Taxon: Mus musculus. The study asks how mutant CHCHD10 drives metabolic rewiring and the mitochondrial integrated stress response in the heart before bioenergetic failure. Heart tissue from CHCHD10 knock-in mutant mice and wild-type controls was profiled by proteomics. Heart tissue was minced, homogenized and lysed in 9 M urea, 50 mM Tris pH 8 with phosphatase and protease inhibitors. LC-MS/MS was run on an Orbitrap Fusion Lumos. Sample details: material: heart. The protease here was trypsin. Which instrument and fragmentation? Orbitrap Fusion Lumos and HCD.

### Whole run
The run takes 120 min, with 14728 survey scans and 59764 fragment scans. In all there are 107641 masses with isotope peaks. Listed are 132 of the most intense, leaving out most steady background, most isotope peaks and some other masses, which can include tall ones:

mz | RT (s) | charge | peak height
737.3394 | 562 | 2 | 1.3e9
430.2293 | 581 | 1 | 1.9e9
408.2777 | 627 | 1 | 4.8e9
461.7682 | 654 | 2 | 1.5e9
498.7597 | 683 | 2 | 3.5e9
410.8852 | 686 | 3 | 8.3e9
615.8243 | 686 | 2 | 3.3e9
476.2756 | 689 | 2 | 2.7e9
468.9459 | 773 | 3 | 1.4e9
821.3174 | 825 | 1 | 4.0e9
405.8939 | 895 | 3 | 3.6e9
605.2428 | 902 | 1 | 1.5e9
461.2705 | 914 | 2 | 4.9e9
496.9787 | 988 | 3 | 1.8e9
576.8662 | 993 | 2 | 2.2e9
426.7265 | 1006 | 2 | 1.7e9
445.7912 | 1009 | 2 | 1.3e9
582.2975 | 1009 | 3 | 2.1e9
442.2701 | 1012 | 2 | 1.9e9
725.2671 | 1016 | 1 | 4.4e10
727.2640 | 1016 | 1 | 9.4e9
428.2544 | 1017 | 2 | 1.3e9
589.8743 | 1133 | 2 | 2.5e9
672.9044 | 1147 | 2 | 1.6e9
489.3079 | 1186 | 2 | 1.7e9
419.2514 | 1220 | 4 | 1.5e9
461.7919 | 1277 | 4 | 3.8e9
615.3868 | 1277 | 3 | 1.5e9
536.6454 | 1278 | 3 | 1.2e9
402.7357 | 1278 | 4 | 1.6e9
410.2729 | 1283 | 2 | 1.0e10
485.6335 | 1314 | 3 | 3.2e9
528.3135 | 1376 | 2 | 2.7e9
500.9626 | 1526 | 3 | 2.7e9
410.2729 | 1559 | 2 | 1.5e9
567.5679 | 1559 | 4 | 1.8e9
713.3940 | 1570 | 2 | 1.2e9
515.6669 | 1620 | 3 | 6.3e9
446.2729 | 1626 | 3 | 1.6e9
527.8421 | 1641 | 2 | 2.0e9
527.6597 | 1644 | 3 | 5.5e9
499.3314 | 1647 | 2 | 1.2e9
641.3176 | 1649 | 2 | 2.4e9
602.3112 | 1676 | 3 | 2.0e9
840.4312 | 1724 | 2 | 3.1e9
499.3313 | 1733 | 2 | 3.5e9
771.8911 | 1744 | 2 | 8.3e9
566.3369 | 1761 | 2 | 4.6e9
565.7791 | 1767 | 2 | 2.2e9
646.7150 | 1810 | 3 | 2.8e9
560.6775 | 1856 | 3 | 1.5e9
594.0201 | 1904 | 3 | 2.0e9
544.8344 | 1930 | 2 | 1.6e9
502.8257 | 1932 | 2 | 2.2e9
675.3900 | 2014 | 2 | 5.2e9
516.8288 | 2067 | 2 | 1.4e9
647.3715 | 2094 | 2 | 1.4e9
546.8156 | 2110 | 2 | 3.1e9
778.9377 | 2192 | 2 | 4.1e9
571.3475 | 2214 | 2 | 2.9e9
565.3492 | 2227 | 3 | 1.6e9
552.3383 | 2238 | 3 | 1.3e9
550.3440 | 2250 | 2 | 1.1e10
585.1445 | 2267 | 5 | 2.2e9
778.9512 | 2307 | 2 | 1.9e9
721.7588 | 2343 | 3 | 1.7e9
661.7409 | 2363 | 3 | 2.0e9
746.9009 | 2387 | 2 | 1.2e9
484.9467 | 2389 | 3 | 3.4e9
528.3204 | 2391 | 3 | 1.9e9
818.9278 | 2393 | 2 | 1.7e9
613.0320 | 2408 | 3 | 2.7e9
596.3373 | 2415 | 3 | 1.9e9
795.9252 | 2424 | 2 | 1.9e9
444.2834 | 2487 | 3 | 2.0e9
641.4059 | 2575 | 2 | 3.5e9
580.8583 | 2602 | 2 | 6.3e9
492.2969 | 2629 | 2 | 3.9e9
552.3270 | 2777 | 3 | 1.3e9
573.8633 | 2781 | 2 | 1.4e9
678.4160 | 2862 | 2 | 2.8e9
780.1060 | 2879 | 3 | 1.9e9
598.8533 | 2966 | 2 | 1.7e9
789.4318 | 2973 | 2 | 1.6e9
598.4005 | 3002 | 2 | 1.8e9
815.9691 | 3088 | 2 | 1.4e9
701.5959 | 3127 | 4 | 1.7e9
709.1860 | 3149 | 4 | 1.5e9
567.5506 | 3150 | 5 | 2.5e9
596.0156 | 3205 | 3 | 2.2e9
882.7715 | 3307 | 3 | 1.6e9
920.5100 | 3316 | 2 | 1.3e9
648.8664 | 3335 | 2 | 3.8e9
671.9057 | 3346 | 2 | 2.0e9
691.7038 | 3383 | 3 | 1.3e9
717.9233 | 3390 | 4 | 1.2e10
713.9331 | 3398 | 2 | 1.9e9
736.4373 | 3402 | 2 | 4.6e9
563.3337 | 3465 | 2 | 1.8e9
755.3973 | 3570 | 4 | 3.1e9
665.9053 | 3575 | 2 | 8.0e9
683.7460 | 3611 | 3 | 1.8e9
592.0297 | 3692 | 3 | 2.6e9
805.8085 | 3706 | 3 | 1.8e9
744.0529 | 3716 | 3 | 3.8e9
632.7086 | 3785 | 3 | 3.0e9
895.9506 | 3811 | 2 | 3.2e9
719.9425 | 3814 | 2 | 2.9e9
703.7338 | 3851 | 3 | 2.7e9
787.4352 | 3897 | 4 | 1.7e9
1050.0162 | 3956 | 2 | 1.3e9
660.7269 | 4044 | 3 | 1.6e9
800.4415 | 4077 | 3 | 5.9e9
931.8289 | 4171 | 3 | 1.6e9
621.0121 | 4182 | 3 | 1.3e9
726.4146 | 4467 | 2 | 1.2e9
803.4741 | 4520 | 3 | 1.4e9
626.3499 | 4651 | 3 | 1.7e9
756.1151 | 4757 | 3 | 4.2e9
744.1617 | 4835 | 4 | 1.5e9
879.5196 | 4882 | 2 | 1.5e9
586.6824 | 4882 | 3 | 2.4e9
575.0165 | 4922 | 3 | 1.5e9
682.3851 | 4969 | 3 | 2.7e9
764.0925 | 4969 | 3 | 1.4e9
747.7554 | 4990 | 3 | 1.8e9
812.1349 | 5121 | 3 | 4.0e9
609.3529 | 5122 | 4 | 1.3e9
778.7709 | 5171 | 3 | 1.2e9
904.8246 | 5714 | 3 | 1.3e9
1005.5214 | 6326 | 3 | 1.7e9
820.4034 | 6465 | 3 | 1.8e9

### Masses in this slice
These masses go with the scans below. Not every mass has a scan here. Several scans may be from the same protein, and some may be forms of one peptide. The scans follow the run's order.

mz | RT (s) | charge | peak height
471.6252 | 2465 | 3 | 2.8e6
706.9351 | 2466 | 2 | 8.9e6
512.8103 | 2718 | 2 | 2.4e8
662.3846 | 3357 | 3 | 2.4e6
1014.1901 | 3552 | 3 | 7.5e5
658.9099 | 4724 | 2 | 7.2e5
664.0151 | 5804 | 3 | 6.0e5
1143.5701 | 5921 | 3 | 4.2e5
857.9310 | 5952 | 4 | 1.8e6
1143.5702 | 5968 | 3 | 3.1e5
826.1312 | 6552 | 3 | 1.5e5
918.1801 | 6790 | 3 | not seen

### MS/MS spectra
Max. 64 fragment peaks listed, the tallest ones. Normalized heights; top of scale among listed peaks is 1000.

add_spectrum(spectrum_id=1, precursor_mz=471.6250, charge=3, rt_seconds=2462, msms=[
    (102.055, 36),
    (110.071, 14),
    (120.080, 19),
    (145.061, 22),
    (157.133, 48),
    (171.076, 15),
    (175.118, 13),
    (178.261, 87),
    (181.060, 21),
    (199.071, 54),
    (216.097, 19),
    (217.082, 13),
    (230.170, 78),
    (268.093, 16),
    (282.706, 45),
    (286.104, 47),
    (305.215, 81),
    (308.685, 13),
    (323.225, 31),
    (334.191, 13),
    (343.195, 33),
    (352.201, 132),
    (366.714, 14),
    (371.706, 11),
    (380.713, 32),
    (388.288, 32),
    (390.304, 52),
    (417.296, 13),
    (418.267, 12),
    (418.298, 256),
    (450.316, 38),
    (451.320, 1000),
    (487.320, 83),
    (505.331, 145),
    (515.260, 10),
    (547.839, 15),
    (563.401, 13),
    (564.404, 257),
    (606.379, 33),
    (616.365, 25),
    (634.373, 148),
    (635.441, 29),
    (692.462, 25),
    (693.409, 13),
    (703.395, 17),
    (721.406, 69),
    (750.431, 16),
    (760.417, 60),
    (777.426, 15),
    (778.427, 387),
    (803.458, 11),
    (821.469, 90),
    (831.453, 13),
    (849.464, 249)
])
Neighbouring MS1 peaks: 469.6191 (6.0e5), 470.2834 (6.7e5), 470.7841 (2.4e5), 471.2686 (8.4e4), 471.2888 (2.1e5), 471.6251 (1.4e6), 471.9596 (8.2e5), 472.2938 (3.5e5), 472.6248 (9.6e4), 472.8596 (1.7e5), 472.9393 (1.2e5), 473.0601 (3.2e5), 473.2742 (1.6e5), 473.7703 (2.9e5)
Possible peptides: {"(tmtpro)-LSESGAIK(tmtpro)": "99%"}
Source protein: Phosducin-like protein 3 (Pdcl3, Q8BVF2)
Labelled peaks: y1 451.320, y2 564.404, y2 2+ 282.706, y3 635.441, y4 692.462, b1 418.298, b2 505.331, b3 634.373, b4 721.406, b5 778.427, b6 849.464, b2-H2O 487.320, b3-H2O 616.365, b4-H2O 703.395, b5-H2O 760.417, b6-H2O 831.453, a1 390.304, a3 606.379, a4 693.409, a5 750.431, a6 821.469, int(SG) 145.061, int(SE-H2O) 199.071, int(SGA) 216.097, int(SE) 217.082, imm E 102.055, tag ion 305.215

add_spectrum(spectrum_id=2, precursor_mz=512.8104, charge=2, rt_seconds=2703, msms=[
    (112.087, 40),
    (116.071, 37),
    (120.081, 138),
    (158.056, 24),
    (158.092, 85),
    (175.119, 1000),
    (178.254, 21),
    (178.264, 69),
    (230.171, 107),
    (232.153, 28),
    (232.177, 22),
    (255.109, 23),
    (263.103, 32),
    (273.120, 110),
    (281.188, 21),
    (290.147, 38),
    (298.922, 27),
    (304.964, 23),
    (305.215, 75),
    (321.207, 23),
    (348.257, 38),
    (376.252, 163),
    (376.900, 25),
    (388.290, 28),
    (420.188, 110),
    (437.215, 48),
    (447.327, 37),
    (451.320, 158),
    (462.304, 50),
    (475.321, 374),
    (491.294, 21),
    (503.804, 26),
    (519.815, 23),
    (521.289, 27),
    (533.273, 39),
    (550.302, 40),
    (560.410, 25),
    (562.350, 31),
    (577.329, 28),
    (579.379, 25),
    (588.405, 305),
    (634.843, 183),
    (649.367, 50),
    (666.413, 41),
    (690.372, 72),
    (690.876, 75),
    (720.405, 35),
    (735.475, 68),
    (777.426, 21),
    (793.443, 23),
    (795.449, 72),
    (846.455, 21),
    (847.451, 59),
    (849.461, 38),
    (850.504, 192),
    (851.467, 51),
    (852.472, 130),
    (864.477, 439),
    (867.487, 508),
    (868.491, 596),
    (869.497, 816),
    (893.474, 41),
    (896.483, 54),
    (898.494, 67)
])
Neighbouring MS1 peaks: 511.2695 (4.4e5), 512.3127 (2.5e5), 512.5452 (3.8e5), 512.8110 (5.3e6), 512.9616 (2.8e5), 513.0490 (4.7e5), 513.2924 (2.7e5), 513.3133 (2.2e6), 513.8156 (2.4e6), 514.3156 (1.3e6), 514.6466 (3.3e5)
Possible peptides: unidentified

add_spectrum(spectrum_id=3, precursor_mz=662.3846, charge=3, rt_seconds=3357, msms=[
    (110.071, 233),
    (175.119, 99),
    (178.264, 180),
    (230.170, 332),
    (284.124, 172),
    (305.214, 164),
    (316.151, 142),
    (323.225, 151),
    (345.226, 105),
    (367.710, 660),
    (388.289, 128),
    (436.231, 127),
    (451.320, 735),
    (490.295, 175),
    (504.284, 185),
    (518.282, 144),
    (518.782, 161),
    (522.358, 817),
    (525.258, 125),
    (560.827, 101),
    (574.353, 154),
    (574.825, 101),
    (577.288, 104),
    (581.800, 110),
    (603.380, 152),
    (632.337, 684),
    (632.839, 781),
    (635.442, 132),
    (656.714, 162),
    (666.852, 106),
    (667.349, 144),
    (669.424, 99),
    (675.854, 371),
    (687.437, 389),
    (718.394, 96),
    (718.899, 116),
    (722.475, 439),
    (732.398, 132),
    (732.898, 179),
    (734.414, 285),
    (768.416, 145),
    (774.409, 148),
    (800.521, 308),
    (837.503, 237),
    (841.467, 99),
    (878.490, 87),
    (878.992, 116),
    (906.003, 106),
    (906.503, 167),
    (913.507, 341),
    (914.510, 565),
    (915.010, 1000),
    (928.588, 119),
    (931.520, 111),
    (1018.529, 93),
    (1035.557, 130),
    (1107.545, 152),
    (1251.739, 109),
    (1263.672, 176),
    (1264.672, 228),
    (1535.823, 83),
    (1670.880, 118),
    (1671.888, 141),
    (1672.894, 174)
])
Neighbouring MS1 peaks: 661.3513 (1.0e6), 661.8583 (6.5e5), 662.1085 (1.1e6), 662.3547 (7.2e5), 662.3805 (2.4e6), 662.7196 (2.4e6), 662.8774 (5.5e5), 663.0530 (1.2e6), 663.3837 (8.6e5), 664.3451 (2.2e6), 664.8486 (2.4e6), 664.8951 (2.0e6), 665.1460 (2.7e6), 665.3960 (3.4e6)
Possible peptides: {"(tmtpro)-TRGDGPFIDSLAK(tmtpro)": "99%"}
Source protein: Arpin (Arpin, Q9D0A3)
Labelled peaks: y1 451.320, y2 522.358, y3 635.442, y4 722.475, y5 837.503, y9 1251.739, b4 734.414, b4 2+ 367.710, b7 1035.557, b7 2+ 518.282, b8 2+ 574.825, b9 1263.672, b9 2+ 632.337, b10 2+ 675.854, b11 2+ 732.398, b5-NH3 774.409, b6-NH3 2+ 436.231, b7-NH3 1018.529, b10-H2O 2+ 666.852, p-NH3 3+ 656.714, int(IDS) 316.151, tag ion 305.214, b7 2+ M+1 518.782, b9 2+ M+1 632.839, b10-H2O 2+ M+1 667.349, b11 2+ M+1 732.898, b9 M+1 1264.672

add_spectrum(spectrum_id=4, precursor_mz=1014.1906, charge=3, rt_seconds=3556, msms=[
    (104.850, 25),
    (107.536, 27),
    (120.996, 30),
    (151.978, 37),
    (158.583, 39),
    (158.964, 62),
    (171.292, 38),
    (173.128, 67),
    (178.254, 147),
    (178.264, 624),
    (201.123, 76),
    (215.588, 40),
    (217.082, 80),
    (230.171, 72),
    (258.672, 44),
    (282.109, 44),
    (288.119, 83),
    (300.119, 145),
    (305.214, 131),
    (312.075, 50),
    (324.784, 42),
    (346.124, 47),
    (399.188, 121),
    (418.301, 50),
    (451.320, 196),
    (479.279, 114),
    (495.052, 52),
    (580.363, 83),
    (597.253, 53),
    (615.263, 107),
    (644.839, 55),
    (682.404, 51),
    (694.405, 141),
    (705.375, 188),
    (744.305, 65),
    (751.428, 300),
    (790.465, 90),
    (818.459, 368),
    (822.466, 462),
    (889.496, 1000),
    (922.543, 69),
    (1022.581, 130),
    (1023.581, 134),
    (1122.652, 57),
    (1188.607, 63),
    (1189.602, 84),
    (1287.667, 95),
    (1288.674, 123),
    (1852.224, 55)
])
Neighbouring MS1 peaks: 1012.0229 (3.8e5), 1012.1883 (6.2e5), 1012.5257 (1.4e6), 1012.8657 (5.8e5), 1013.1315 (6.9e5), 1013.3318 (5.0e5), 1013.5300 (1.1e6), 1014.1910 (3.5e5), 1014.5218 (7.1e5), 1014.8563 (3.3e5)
Possible peptides: {"(tmtpro)-SSPEIAPSDVTDESEAVTVAGNEK(tmtpro)": "99%"}
Source protein: Epidermal growth factor receptor substrate 15 (Eps15, P42567)
Labelled peaks: y1 451.320, y2 580.363, y3 694.405, y4 751.428, y5 822.466, y7 1022.581, b2 479.279, b4 705.375, b5 818.459, b6 889.496, b9 1188.607, b10 1287.667, a5 790.465, int(VT-CO) 173.128, int(VT) 201.123, int(TD) 217.082, int(PSD-H2O) 282.109, int(SEA) 288.119, int(PSD) 300.119, int(TDE) 346.124, int(PSDV) 399.188, int(PSDVTD) 615.263, tag ion 305.214, y7 M+1 1023.581, b9 M+1 1189.602, b10 M+1 1288.674

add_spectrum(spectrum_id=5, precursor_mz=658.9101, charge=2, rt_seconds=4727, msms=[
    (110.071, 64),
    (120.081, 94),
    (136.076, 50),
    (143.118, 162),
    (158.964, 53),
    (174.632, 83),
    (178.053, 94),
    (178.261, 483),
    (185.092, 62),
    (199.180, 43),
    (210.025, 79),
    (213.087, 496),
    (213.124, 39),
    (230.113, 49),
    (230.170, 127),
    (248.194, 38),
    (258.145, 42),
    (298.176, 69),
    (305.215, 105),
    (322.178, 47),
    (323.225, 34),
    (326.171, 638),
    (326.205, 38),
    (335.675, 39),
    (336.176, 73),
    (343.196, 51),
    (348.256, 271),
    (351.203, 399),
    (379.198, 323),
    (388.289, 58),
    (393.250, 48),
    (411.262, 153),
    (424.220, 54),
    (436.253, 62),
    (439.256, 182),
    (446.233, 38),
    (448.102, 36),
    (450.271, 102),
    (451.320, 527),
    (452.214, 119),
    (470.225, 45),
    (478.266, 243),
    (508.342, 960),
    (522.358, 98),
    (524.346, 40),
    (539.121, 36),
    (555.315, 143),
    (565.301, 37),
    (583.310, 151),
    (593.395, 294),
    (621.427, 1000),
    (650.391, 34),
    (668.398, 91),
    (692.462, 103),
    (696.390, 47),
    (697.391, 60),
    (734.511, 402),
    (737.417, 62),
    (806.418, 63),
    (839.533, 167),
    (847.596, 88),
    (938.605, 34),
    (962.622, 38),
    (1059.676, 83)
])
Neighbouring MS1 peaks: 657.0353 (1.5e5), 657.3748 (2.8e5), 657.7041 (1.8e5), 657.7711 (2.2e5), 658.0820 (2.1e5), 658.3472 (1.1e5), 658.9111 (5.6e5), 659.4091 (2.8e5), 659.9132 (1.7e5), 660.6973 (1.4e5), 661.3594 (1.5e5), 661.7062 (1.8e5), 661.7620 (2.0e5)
Possible peptides: {"SGLPDLILGK(tmtpro)": "99%"}
Source protein: Epidermal growth factor receptor substrate 15 (Eps15, P42567)
Labelled peaks: y1 451.320, y2 508.342, y3 621.427, y4 734.511, y5 847.596, y6 962.622, y7 1059.676, b3 258.145, b5 470.225, b6 583.310, b7 696.390, b5-H2O 452.214, b6-H2O 565.301, a6 555.315, a7 668.398, p-NH3 2+ 650.391, int(LPD) 326.171, int(LPDL) 439.256, tag ion 305.215

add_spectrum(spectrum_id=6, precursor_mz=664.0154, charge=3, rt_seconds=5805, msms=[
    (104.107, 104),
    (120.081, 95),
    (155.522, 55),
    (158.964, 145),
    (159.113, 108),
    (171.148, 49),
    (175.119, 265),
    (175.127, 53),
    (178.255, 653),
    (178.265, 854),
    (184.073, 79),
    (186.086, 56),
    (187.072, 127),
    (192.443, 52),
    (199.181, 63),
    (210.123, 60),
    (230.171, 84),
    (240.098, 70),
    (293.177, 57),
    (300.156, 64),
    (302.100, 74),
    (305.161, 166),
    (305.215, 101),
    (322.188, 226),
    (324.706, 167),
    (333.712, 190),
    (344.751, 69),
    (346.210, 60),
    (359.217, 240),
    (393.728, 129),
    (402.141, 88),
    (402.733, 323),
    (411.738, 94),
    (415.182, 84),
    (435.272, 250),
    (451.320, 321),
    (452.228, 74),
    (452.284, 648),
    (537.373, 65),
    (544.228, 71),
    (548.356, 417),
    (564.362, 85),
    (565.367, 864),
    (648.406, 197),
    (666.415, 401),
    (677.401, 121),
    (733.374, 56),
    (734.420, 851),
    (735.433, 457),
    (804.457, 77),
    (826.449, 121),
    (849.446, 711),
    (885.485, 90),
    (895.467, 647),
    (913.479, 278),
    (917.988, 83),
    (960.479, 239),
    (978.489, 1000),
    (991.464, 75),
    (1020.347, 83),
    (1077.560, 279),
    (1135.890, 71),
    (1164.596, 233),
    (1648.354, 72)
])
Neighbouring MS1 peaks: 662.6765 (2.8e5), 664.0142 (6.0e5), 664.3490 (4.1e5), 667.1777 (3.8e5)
Possible peptides: {"(tmtpro)-FLTC(cam)SVEDGELIFR": "99%"}
Source protein: Phytanoyl-CoA hydroxylase-interacting protein (Phyhip, Q8K0S0)
Labelled peaks: y1 175.119, y2 322.188, y3 435.272, y4 548.356, y5 677.401, y6 734.420, y7 849.446, y8 978.489, y9 1077.560, y10 1164.596, b1 452.284, b2 565.367, b3 666.415, b4 826.449, b5 913.479, y2-NH3 305.161, y8-H2O 960.479, b3-H2O 648.406, b5-H2O 895.467, a2 537.373, a5 885.485, int(GE) 187.072, int(GEL) 300.156, int(EDG) 302.100, int(DGEL) 415.182, imm F 120.081, tag ion 305.215

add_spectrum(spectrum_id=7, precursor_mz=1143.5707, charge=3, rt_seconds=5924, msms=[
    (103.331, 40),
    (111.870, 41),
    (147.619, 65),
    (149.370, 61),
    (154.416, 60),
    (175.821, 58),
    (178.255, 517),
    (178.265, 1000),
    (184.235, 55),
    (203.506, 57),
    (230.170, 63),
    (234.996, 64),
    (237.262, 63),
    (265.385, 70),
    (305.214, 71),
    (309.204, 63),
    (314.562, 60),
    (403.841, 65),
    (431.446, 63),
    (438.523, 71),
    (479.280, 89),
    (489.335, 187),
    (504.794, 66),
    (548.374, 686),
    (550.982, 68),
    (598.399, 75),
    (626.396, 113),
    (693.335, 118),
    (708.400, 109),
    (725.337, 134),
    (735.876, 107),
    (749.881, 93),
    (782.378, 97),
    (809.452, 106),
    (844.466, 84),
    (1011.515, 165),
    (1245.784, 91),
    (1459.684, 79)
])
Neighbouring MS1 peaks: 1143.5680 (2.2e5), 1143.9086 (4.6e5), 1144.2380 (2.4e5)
Possible peptides: {"(tmtpro)-AIHM(ox)ALDC(cam)C(cam)GIAGPLEQFISDTC(cam)PK(tmtpro)": "90%"}
Source protein: CD9 antigen (Cd9, P40240)
Labelled peaks: y2 548.374, y3 708.400, y4 809.452, y6 1011.515, b2 489.335, b3 626.396, b5 844.466, b6 2+ 479.280, b10 2+ 725.337, a3 598.399, tag ion 305.214

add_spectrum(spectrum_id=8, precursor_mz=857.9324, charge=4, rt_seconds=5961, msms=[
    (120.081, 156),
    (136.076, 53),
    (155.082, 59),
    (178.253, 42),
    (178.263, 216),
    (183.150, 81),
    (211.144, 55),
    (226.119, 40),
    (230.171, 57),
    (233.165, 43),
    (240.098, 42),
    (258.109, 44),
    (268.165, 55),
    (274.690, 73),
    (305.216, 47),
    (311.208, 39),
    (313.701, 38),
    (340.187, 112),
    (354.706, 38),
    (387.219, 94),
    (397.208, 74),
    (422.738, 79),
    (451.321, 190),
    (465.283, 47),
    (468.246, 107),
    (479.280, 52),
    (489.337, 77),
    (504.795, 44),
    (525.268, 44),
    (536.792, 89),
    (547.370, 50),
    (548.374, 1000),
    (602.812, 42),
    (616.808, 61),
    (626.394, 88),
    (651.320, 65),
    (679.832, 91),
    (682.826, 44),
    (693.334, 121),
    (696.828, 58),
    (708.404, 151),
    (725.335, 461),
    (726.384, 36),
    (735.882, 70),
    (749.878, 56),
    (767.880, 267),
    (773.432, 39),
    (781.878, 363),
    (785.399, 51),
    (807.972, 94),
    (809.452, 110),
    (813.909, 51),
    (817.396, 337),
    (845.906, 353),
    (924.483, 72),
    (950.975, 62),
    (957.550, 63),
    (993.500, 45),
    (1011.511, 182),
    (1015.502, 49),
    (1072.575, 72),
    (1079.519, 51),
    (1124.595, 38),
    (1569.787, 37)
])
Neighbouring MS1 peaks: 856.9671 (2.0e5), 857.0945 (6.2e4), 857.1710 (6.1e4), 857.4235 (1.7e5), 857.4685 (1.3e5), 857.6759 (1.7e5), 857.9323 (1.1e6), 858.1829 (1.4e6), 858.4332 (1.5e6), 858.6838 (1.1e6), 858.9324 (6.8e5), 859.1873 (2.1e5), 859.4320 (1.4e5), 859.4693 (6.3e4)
Same neutral mass as scan 7, at another charge. Shared peaks include that scan's b2, b3, b6 2+, b10 2+, y2, y3, y4 and y6.
Possible peptides: {"(tmtpro)-AIHM(ox)ALDC(cam)C(cam)GIAGPLEQFISDTC(cam)PK(tmtpro)": "99%"}
Source protein: CD9 antigen (Cd9, P40240)
Labelled peaks: y1 451.321, y2 548.374, y2 2+ 274.690, y3 708.404, y3 2+ 354.706, y4 809.452, y5 924.483, y6 1011.511, y7 1124.595, b2 489.337, b3 626.394, b3 2+ 313.701, b4 773.432, b4 2+ 387.219, b5 2+ 422.738, b6 957.550, b6 2+ 479.280, b7 1072.575, b7 2+ 536.792, b8 2+ 616.808, b9 2+ 696.828, b10 2+ 725.335, b11 2+ 781.878, b12 2+ 817.396, b13 2+ 845.906, b15 2+ 950.975, b16 2+ 1015.502, b17 2+ 1079.519, y6-H2O 993.500, b12-CH4SO 1569.787, int(GP) 155.082, int(PL-CO) 183.150, int(PL) 211.144, int(AGP) 226.119, int(EQ-H2O) 240.098, int(EQ) 258.109, int(GPL) 268.165, int(PLE) 340.187, int(GPLE) 397.208, int(PLEQ) 468.246, imm F 120.081, tag ion 305.216

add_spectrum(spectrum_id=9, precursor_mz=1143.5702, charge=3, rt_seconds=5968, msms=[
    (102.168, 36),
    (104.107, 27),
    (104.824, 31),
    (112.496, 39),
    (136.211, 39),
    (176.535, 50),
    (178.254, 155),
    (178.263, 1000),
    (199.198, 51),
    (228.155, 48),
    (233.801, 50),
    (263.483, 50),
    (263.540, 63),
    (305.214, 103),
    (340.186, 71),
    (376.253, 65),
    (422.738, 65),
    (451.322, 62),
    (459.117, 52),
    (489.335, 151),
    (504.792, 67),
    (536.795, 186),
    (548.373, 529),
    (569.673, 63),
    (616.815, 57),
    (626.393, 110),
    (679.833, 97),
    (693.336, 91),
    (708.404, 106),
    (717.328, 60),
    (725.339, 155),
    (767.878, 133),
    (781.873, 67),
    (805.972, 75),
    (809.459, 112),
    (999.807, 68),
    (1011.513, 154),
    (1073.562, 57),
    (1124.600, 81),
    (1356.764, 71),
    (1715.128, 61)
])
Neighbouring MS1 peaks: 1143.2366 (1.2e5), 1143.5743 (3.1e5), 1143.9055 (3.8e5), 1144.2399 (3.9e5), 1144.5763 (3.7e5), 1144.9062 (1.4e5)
Same precursor as scan 7. Recurring here: that scan's b2, b3, b10 2+, y2, y3, y4 and y6.
Possible peptides: {"(tmtpro)-AIHM(ox)ALDC(cam)C(cam)GIAGPLEQFISDTC(cam)PK(tmtpro)": "99%"}
Source protein: CD9 antigen (Cd9, P40240)
Labelled peaks: y1 451.322, y2 548.373, y3 708.404, y4 809.459, y6 1011.513, y7 1124.600, b1 376.253, b2 489.335, b3 626.393, b5 2+ 422.738, b7 2+ 536.795, b8 2+ 616.815, b10 2+ 725.339, b11 2+ 781.873, int(PLE) 340.186, tag ion 305.214

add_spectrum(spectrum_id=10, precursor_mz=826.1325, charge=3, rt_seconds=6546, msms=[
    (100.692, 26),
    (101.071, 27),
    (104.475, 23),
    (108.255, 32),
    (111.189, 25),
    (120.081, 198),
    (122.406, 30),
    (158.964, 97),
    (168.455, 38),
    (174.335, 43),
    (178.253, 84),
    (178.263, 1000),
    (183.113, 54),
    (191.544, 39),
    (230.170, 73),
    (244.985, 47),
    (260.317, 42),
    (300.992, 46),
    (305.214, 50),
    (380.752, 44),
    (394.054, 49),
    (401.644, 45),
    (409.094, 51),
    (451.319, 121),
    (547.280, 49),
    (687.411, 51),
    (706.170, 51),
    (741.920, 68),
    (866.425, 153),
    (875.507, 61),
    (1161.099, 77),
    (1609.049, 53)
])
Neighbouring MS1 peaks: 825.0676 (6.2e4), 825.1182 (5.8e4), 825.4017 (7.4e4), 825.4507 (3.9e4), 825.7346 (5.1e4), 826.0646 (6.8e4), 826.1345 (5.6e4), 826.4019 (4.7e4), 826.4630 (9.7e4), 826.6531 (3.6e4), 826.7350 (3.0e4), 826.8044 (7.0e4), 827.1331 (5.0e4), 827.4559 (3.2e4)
Possible peptides: no confident match

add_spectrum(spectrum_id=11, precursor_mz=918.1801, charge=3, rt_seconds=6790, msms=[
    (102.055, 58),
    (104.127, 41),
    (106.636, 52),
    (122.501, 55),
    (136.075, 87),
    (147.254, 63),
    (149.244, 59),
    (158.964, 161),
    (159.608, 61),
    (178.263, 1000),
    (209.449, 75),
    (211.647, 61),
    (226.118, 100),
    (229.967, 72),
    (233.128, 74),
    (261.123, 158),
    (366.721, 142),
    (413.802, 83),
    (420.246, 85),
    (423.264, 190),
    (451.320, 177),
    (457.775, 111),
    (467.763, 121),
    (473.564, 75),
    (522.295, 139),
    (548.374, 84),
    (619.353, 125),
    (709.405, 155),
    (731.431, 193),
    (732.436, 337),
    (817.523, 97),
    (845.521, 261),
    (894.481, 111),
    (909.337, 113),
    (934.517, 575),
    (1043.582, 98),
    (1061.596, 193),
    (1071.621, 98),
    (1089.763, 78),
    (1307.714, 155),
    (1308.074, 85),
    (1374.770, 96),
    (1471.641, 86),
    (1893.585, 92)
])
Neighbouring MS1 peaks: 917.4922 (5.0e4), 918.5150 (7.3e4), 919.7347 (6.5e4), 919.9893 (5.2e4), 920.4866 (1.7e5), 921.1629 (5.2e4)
Possible peptides: {"(tmtpro)-WQLLSELEAAPYLPQEEK(tmtpro)": "90%"}
Source protein: General transcription factor 3C polypeptide 2 (Gtf3c2, Q8BL74)
Labelled peaks: y1 451.320, y3 709.405, y5 934.517, y5 2+ 467.763, y8 1307.714, b2 619.353, b3 732.436, b4 845.521, b6 1061.596, b9 1374.770, b6-H2O 1043.582, a4 817.523, imm E 102.055, imm Y 136.075

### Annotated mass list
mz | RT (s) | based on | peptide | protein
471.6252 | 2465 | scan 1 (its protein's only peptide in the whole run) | (tmtpro)-LSESGAIK(tmtpro) | Pdcl3 (rests on one peptide)
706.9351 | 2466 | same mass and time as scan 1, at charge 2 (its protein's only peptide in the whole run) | (tmtpro)-LSESGAIK(tmtpro) | Pdcl3 (rests on one peptide)
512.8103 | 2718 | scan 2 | unknown | -
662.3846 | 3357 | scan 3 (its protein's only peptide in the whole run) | (tmtpro)-TRGDGPFIDSLAK(tmtpro) | Arpin (rests on one peptide)
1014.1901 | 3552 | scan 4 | (tmtpro)-SSPEIAPSDVTDESEAVTVAGNEK(tmtpro) | Eps15
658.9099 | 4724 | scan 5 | SGLPDLILGK(tmtpro) | Eps15
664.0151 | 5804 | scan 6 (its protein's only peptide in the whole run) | (tmtpro)-FLTC(cam)SVEDGELIFR | Phyhip (rests on one peptide)
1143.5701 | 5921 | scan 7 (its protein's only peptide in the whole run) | (tmtpro)-AIHM(ox)ALDC(cam)C(cam)GIAGPLEQFISDTC(cam)PK(tmtpro) | Cd9 (rests on one peptide)
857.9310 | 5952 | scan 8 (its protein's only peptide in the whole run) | (tmtpro)-AIHM(ox)ALDC(cam)C(cam)GIAGPLEQFISDTC(cam)PK(tmtpro) | Cd9 (rests on one peptide)
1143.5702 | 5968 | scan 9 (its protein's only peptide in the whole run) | (tmtpro)-AIHM(ox)ALDC(cam)C(cam)GIAGPLEQFISDTC(cam)PK(tmtpro) | Cd9 (rests on one peptide)
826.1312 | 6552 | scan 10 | unknown | -
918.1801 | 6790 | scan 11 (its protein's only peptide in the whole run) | (tmtpro)-WQLLSELEAAPYLPQEEK(tmtpro) | Gtf3c2 (rests on one peptide)

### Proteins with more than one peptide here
- Scans 4 and 5: 2 peptides of Epidermal growth factor receptor substrate 15 (Eps15, P42567). These scans cover residues 46-55 and 561-584 of its 897 residues.